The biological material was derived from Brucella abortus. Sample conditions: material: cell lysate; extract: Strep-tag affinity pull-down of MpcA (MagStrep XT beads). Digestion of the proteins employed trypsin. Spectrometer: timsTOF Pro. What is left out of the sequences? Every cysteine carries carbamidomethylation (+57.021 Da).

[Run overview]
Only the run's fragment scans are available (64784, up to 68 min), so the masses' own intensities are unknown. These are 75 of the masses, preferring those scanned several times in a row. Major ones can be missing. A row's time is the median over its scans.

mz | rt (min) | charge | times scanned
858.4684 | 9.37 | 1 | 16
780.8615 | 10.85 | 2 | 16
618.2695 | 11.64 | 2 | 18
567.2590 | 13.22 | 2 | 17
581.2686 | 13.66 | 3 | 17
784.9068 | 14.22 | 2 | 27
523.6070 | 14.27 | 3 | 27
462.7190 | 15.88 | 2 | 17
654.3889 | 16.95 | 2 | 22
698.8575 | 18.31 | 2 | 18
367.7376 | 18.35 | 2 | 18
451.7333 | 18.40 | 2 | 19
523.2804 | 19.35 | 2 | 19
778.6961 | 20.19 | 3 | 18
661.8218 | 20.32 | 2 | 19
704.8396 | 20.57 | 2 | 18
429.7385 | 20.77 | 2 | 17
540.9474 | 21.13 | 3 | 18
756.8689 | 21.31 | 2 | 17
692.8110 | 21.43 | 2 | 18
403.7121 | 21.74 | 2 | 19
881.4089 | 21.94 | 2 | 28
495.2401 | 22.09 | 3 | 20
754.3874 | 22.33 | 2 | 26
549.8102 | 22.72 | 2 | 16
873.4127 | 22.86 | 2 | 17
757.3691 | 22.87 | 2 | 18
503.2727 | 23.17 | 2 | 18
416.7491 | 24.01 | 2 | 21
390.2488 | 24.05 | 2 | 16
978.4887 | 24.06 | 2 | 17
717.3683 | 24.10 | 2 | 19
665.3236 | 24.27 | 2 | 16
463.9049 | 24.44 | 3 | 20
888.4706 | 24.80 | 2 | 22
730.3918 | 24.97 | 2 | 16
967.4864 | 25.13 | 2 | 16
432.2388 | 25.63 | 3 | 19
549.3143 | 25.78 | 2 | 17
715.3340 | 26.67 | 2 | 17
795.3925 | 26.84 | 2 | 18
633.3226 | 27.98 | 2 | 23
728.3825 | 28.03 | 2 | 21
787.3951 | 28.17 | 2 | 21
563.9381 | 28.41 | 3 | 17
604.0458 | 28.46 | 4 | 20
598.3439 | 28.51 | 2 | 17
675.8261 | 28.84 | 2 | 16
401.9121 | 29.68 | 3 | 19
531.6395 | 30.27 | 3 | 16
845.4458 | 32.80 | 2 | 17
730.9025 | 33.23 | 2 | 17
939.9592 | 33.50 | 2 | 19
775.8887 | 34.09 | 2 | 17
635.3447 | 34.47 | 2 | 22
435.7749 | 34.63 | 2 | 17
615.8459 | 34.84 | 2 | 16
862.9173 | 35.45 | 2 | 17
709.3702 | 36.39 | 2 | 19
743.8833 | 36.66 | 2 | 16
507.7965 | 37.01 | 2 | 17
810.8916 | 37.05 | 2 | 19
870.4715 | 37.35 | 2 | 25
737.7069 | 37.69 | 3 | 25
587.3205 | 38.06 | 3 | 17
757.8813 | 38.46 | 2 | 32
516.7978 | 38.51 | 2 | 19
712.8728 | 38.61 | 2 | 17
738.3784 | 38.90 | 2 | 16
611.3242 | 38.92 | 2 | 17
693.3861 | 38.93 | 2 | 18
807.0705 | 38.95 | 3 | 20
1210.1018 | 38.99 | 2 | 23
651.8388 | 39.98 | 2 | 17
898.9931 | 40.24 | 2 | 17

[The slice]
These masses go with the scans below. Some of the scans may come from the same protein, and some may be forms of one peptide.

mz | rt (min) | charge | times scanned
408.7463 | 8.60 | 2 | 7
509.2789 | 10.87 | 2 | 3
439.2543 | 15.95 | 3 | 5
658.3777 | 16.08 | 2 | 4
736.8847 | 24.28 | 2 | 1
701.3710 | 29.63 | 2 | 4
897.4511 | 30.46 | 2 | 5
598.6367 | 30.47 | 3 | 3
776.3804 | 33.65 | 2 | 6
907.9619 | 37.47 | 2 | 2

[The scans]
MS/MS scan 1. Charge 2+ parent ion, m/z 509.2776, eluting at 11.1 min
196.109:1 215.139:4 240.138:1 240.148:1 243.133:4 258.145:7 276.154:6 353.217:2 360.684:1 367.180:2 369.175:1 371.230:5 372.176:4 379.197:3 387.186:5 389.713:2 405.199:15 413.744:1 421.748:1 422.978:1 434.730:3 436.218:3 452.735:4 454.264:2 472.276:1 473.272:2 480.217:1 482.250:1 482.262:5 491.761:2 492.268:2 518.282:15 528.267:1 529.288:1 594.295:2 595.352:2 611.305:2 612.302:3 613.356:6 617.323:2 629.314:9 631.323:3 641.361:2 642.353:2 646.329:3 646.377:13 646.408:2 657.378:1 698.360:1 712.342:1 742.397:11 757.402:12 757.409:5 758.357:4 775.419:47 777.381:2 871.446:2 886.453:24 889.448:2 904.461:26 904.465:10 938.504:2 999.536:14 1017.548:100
Interpretation: LEEKIEEK [confident]
Ions assigned:
276.154	y(2)
405.199	y(3)
518.282	y(4)
646.377	y(5)
775.419	y(6)
904.461	y(7)
452.735	y(7)++
243.133	b(2)
372.176	b(3)
613.356	b(5)
742.397	b(6)
871.446	b(7)
436.218	b(7)++
258.145	y(2)-H2O
387.186	y(3)-H2O
757.409	y(6)-H2O
886.453	y(7)-H2O
482.262	b(4)-H2O
595.352	b(5)-H2O
215.139	a(2)
1017.548	prec
353.217	EKI-H2O internal
371.230	EKI internal

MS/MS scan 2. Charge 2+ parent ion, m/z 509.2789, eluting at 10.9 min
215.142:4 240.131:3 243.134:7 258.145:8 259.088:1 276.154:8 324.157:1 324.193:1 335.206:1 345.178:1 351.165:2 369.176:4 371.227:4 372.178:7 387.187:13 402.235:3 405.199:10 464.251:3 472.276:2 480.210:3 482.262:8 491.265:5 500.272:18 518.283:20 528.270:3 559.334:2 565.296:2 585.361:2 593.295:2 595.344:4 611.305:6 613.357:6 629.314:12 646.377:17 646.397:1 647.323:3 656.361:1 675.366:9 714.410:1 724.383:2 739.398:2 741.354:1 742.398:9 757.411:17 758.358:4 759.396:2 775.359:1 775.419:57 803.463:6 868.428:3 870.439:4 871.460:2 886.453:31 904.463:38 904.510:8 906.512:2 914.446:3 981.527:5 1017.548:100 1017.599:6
Same precursor as scan 1 and at about the same time. Recurring here: scan 1's b(5), b(6), y(2), y(3), y(4), y(5), y(6) and y(7).
Interpretation: LEEKIEEK [confident]
Ions assigned:
276.154	y(2)
405.199	y(3)
518.283	y(4)
646.377	y(5)
775.419	y(6)
904.463	y(7)
243.134	b(2)
372.178	b(3)
500.272	b(4)
613.357	b(5)
742.398	b(6)
258.145	y(2)-H2O
387.187	y(3)-H2O
757.411	y(6)-H2O
886.453	y(7)-H2O
482.262	b(4)-H2O
595.344	b(5)-H2O
724.383	b(6)-H2O
215.142	a(2)
472.276	a(4)
585.361	a(5)
1017.548	prec
371.227	EKI internal

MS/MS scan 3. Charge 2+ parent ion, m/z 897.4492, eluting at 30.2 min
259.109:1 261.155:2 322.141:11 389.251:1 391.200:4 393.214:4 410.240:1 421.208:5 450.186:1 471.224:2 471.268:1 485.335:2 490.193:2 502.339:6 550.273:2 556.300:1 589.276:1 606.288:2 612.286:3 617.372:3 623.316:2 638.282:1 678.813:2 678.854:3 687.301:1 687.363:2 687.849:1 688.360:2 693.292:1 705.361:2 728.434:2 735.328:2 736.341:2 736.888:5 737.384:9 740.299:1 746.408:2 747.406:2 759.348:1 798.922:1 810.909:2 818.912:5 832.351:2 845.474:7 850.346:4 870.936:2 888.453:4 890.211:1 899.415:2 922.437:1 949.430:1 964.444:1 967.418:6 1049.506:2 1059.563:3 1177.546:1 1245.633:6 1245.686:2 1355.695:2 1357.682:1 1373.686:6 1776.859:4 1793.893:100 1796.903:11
Interpretation: SAYVQGEDVVEDLKNK [confident]
Ions assigned:
261.155	y(2)
389.251	y(3)
502.339	y(4)
617.372	y(5)
746.408	y(6)
845.474	y(7)
1059.563	y(9)
1245.633	y(11)
623.316	y(11)++
1373.686	y(12)
736.888	y(13)++
322.141	b(3)
421.208	b(4)
606.288	b(6)
735.328	b(7)
850.346	b(8)
949.430	b(9)
1177.546	b(11)
1355.695	y(12)-H2O
832.351	b(8)-H2O
393.214	a(4)
888.453	prec-H2O++
1793.893	prec
391.200	YVQ internal
737.384	y(13)++ isotope

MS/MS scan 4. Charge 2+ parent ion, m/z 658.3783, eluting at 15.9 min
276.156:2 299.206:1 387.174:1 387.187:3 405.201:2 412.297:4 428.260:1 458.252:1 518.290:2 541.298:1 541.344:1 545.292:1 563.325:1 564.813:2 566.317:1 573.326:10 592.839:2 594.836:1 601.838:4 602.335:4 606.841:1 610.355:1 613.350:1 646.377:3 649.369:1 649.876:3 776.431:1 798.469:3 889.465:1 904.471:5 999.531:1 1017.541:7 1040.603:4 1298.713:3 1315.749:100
Compared with scan 2, the neutral mass is about 298.20 Da heavier. The peaks in common include scan 2's y(2), y(3), y(4), y(5) and y(7). Moved by the same mass: that scan's b(2) to 541.344 (b(5) here), b(4) to 798.469 (b(7) here), b(6) to 1040.603 (b(9) here).
Interpretation: LGKLEEKIEEK [confident]
Ions assigned:
276.156	y(2)
405.201	y(3)
518.290	y(4)
646.377	y(5)
904.471	y(7)
1017.541	y(8)
573.326	y(9)++
601.838	y(10)++
299.206	b(3)
412.297	b(4)
541.344	b(5)
798.469	b(7)
1040.603	b(9)
387.187	y(3)-H2O
999.531	y(8)-H2O
564.813	y(9)-NH3++
592.839	y(10)-H2O++
649.369	prec-H2O++
649.876	prec-NH3++
1315.749	prec
602.335	y(10)++ isotope

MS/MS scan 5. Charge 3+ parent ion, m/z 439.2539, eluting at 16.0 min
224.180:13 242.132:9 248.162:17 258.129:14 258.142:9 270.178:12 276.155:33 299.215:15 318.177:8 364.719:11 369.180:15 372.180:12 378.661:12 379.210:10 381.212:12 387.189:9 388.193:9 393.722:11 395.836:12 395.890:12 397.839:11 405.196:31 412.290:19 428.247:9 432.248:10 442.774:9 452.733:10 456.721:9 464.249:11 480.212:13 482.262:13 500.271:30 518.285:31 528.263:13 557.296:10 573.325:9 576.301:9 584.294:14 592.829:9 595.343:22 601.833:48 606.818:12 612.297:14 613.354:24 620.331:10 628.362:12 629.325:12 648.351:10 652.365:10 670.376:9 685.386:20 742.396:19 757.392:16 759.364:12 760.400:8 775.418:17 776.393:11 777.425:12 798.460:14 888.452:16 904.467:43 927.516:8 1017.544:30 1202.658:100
Same neutral mass as scan 4, in a different charge state and at about the same time. Recurring here: that scan's b(7), y(2), y(3), y(4), y(7), y(8), y(9)++ and y(10)++.
Interpretation: LGKLEEKIEEK [confident]
Ions assigned:
276.155	y(2)
405.196	y(3)
518.285	y(4)
775.418	y(6)
904.467	y(7)
452.733	y(7)++
1017.544	y(8)
573.325	y(9)++
1202.658	y(10)
601.833	y(10)++
412.290	b(4)
670.376	b(6)
798.460	b(7)
258.142	y(2)-H2O
387.189	y(3)-H2O
500.271	y(4)-H2O
628.362	y(5)-H2O
379.210	y(6)-H2O++
592.829	y(10)-H2O++
652.365	b(6)-H2O
428.247	GKLE internal

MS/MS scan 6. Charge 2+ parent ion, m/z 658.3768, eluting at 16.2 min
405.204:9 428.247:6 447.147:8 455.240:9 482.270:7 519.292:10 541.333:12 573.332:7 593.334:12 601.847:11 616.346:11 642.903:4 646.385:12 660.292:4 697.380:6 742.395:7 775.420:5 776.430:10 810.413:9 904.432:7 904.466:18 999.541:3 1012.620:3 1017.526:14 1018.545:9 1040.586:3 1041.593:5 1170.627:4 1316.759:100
The same neutral mass as scan 5, in a different charge state and at about the same time. Recurring here: that scan's y(3), y(6), y(7), y(8), y(9)++ and y(10)++.
Interpretation: LGKLEEKIEEK [confident]
Ions assigned:
405.204	y(3)
646.385	y(5)
775.420	y(6)
904.466	y(7)
1017.526	y(8)
573.332	y(9)++
601.847	y(10)++
541.333	b(5)
1040.586	b(9)
999.541	y(8)-H2O

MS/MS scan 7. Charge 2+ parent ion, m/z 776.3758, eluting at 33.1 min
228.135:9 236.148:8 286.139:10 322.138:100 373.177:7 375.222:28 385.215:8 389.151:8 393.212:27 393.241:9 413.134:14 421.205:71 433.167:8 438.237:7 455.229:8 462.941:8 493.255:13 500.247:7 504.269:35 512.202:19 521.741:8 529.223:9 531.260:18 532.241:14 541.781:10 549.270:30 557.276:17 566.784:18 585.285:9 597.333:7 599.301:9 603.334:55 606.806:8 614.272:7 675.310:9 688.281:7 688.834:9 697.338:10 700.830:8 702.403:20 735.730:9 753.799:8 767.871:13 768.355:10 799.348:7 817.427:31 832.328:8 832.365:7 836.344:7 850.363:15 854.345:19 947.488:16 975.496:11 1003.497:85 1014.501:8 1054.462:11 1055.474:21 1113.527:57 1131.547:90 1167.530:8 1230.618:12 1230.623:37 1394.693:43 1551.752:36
Against scan 3, this peptide measures about 242.15 Da lighter. The peaks in common include scan 3's b(3), b(4) and b(8). Moved by the same mass: that scan's y(5) to 375.222 (y(3) here), y(6) to 504.269 (y(4) here), y(7) to 603.334 (y(5) here), y(9) to 817.427 (y(7) here), y(11) to 1003.497 (y(9) here).
Interpretation: SAYVQGEDVVEDLK [probable]
Ions assigned:
375.222	y(3)
504.269	y(4)
603.334	y(5)
702.403	y(6)
817.427	y(7)
1003.497	y(9)
1131.547	y(10)
1230.623	y(11)
697.338	y(12)++
322.138	b(3)
421.205	b(4)
549.270	b(5)
850.363	b(8)
493.255	y(9)-H2O++
1113.527	y(10)-H2O
557.276	y(10)-H2O++
606.806	y(11)-H2O++
688.834	y(12)-NH3++
531.260	b(5)-H2O
532.241	b(5)-NH3
393.212	a(4)
767.871	prec-NH3++
1551.752	prec
228.135	VQ internal

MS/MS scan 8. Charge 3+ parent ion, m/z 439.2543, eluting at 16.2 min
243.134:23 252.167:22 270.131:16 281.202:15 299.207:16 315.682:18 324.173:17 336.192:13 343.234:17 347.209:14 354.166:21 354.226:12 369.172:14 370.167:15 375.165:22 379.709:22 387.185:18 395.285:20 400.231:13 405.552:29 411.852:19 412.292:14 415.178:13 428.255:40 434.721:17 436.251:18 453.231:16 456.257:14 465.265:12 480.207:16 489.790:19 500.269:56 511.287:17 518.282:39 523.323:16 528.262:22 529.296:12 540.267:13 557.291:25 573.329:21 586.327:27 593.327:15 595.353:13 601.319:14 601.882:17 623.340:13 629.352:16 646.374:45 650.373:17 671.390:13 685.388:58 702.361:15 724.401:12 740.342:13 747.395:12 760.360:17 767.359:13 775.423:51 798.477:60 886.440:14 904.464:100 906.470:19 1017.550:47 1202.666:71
The same neutral mass as scan 4, at another charge and at about the same time. Recurring here: that scan's b(3), b(4), b(7), y(4), y(5), y(7), y(8) and y(9)++.
Interpretation: LGKLEEKIEEK [confident]
Ions assigned:
518.282	y(4)
646.374	y(5)
775.423	y(6)
904.464	y(7)
1017.550	y(8)
573.329	y(9)++
1202.666	y(10)
299.207	b(3)
412.292	b(4)
798.477	b(7)
387.185	y(3)-H2O
500.269	y(4)-H2O
629.352	y(5)-NH3
593.327	y(10)-NH3++
281.202	b(3)-H2O
523.323	b(5)-H2O
243.134	LE internal
428.255	GKLE internal

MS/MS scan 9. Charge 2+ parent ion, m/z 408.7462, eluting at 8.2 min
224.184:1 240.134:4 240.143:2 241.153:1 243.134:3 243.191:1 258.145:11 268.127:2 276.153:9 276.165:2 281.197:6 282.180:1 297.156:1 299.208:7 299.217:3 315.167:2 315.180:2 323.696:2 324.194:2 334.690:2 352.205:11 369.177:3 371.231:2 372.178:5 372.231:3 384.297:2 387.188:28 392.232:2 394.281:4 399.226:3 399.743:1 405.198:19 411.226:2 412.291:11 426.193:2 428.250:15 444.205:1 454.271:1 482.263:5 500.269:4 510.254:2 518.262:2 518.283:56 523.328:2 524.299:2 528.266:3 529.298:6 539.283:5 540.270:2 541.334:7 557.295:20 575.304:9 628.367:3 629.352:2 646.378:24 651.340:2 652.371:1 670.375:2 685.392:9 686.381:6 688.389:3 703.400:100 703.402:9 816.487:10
Relative to scan 6, this peptide measures about 499.26 Da lighter. Shared peaks include that scan's b(5), y(3) and y(5). Moved by the same mass, divided by the ion's charge: scan 6's y(6) to 276.153 (y(2) here), y(9)++ to 323.696 (y(5)++ here).
Interpretation: LGKLEEK [confident]
Ions assigned:
276.153	y(2)
405.198	y(3)
518.283	y(4)
646.378	y(5)
323.696	y(5)++
703.400	y(6)
352.205	y(6)++
299.208	b(3)
412.291	b(4)
541.334	b(5)
670.375	b(6)
258.145	y(2)-H2O
387.188	y(3)-H2O
500.269	y(4)-H2O
628.367	y(5)-H2O
629.352	y(5)-NH3
315.180	y(5)-NH3++
685.392	y(6)-H2O
686.381	y(6)-NH3
281.197	b(3)-H2O
282.180	b(3)-NH3
394.281	b(4)-H2O
523.328	b(5)-H2O
652.371	b(6)-H2O
384.297	a(4)
399.743	prec-H2O++
816.487	prec
243.134	LE internal
371.231	KLE internal
372.178	LEE internal
428.250	GKLE internal

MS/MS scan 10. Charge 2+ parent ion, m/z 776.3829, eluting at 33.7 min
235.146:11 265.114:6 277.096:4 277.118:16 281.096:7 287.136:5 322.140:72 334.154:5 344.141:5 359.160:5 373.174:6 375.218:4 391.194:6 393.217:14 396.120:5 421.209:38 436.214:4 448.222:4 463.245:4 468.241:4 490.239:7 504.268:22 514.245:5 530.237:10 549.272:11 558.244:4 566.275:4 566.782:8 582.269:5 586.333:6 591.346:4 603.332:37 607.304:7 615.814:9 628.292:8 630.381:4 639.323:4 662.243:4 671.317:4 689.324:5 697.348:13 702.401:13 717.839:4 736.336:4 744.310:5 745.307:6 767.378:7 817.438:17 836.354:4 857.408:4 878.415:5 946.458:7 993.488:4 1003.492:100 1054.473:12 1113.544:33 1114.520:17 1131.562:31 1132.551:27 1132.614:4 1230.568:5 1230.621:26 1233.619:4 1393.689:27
The same precursor as scan 7. Recurring here: that scan's y(4), y(5), y(6), y(7), y(9), y(10), y(11) and y(12)++.
Interpretation: SAYVQGEDVVEDLK [confident]
Ions assigned:
375.218	y(3)
504.268	y(4)
603.332	y(5)
702.401	y(6)
817.438	y(7)
946.458	y(8)
1003.492	y(9)
1131.562	y(10)
566.275	y(10)++
1230.621	y(11)
615.814	y(11)++
1393.689	y(12)
697.348	y(12)++
322.140	b(3)
421.209	b(4)
549.272	b(5)
1113.544	y(10)-H2O
1114.520	y(10)-NH3
607.304	y(11)-NH3++
393.217	a(4)
767.378	prec-H2O++
448.222	YVQG internal

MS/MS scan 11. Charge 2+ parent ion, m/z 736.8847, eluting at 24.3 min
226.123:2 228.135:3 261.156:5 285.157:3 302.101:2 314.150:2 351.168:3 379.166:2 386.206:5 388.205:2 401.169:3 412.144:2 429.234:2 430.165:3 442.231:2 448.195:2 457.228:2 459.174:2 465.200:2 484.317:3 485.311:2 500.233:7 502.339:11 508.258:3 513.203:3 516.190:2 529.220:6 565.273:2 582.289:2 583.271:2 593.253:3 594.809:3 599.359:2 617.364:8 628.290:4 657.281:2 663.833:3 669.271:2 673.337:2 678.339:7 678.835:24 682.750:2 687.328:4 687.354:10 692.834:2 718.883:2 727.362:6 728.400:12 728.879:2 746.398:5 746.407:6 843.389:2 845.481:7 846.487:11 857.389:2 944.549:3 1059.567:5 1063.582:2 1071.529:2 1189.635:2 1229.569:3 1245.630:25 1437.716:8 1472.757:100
Relative to scan 3, this peptide measures about 321.13 Da lighter. Recurring here: that scan's y(2), y(4), y(5), y(6), y(7), y(9) and y(11). Shifted by that mass: scan 3's b(6) to 285.157 (b(3) here), b(8) to 529.220 (b(5) here), b(9) to 628.290 (b(6) here).
Interpretation: VQGEDVVEDLKNK [confident]
Ions assigned:
261.156	y(2)
502.339	y(4)
617.364	y(5)
746.407	y(6)
845.481	y(7)
944.549	y(8)
1059.567	y(9)
594.809	y(10)++
1245.630	y(11)
687.354	y(12)++
228.135	b(2)
285.157	b(3)
529.220	b(5)
628.290	b(6)
727.362	b(7)
663.833	b(12)++
485.311	y(4)-NH3
599.359	y(5)-H2O
728.400	y(6)-H2O
678.339	y(12)-H2O++
678.835	y(12)-NH3++
1472.757	prec
302.101	GED internal
401.169	GEDV internal
457.228	VEDL internal

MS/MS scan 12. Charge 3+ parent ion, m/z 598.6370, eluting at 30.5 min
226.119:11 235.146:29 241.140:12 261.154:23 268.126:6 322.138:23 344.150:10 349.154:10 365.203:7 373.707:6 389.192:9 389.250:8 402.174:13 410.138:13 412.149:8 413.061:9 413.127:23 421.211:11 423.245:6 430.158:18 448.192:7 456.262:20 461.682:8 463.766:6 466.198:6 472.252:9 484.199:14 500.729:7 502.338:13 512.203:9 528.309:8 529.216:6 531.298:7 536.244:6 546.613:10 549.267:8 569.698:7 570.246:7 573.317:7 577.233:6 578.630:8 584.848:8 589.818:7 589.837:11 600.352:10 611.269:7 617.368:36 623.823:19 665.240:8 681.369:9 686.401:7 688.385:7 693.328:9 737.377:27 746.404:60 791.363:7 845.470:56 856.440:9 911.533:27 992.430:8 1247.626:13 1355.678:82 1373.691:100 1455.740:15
Same neutral mass as scan 3, at another charge and at about the same time. The peaks in common include that scan's b(4), y(2), y(3), y(4), y(5), y(6), y(7) and y(12).
Interpretation: SAYVQGEDVVEDLKNK [confident]
Ions assigned:
261.154	y(2)
389.250	y(3)
502.338	y(4)
617.368	y(5)
746.404	y(6)
373.707	y(6)++
845.470	y(7)
423.245	y(7)++
1373.691	y(12)
322.138	b(3)
421.211	b(4)
549.267	b(5)
463.766	y(8)-H2O++
1355.678	y(12)-H2O
1455.740	y(13)-NH3
430.158	QGED internal

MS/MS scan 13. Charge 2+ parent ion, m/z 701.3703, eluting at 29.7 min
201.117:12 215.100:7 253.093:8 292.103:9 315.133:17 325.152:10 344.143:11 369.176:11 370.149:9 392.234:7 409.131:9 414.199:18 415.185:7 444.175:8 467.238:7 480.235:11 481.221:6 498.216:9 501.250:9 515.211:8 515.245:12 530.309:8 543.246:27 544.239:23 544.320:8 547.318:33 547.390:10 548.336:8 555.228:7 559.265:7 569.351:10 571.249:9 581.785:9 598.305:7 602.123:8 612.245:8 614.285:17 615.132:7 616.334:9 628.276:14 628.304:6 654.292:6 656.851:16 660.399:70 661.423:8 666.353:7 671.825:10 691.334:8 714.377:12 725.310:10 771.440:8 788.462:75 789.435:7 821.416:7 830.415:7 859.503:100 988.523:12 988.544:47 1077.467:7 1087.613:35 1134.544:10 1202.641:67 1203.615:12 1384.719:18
Interpretation: AQDVEAQLTATVR [confident]
Ions assigned:
547.318	y(5)
660.399	y(6)
788.462	y(7)
859.503	y(8)
988.544	y(9)
1087.613	y(10)
544.320	y(10)++
1202.641	y(11)
315.133	b(3)
414.199	b(4)
543.246	b(5)
614.285	b(6)
771.440	y(7)-NH3
656.851	y(12)-H2O++
725.310	b(7)-NH3
515.245	a(5)
344.143	DVE internal
415.185	DVEA internal

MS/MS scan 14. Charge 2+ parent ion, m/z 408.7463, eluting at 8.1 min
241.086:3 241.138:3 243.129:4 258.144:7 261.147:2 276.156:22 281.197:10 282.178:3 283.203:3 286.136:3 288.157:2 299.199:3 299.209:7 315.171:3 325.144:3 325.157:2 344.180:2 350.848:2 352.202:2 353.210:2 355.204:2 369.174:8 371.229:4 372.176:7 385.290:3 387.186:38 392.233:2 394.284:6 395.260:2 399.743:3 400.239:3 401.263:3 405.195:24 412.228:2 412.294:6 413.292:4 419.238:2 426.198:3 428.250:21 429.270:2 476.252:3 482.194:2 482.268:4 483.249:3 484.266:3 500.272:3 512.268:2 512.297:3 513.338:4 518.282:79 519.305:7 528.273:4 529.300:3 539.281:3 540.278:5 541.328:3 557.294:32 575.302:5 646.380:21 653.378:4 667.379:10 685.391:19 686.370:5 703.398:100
Same precursor as scan 9 and at about the same time. Recurring here: scan 9's b(4), b(5), y(2), y(3), y(4), y(5), y(6) and y(6)++.
Interpretation: LGKLEEK [confident]
Ions assigned:
276.156	y(2)
405.195	y(3)
518.282	y(4)
646.380	y(5)
703.398	y(6)
352.202	y(6)++
299.209	b(3)
412.294	b(4)
541.328	b(5)
258.144	y(2)-H2O
387.186	y(3)-H2O
500.272	y(4)-H2O
685.391	y(6)-H2O
686.370	y(6)-NH3
281.197	b(3)-H2O
282.178	b(3)-NH3
394.284	b(4)-H2O
395.260	b(4)-NH3
513.338	a(5)
399.743	prec-H2O++
400.239	prec-NH3++
371.229	KLE internal
372.176	LEE internal
428.250	GKLE internal

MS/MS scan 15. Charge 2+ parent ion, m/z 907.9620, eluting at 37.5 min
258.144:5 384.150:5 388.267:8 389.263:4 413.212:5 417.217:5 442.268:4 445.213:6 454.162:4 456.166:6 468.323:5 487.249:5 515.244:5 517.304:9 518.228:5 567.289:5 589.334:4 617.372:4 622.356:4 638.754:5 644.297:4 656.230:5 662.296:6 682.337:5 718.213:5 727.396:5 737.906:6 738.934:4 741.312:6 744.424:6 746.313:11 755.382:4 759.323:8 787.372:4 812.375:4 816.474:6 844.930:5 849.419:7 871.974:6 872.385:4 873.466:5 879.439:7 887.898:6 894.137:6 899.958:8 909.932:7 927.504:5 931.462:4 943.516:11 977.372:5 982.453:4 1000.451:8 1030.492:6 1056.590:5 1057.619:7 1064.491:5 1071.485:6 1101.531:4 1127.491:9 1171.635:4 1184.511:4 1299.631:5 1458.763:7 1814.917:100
Interpretation: LGDASAEDLQAQVEQLK [confident]
Ions assigned:
517.304	y(4)
744.424	y(6)
943.516	y(8)
1056.590	y(9)
1171.635	y(10)
1458.763	y(13)
515.244	b(6)
644.297	b(7)
759.323	b(8)
872.385	b(9)
1000.451	b(10)
1071.485	b(11)
727.396	y(6)-NH3
741.312	b(8)-H2O
982.453	b(10)-H2O
258.144	a(3)
487.249	a(6)
1814.917	prec

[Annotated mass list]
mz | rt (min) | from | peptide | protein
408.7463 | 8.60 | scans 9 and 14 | LGKLEEK | DUF883 domain-containing protein (Q57BL6)
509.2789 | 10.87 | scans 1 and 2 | LEEKIEEK | DUF883 domain-containing protein (Q57BL6)
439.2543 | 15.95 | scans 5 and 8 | LGKLEEKIEEK | DUF883 domain-containing protein (Q57BL6)
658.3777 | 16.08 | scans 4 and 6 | LGKLEEKIEEK | DUF883 domain-containing protein (Q57BL6)
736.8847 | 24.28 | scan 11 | VQGEDVVEDLKNK | DUF883 domain-containing protein (Q57BL6)
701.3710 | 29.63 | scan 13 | AQDVEAQLTATVR | DUF883 domain-containing protein (Q57BL6)
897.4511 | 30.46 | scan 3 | SAYVQGEDVVEDLKNK | DUF883 domain-containing protein (Q57BL6)
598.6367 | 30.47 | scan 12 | SAYVQGEDVVEDLKNK | DUF883 domain-containing protein (Q57BL6)
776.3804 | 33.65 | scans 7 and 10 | SAYVQGEDVVEDLK | DUF883 domain-containing protein (Q57BL6)
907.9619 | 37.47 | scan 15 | LGDASAEDLQAQVEQLK | DUF883 domain-containing protein (Q57BL6)

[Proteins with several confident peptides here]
- Scans 1, 2, 3, 4, 5, 6, 7, 8, 9, 10, 11, 12, 13, 14 and 15: 8 peptides of DUF883 domain-containing protein (BruAb1_1648, Q57BL6). These scans cover residues 8-35 and 66-94 of its 117 residues.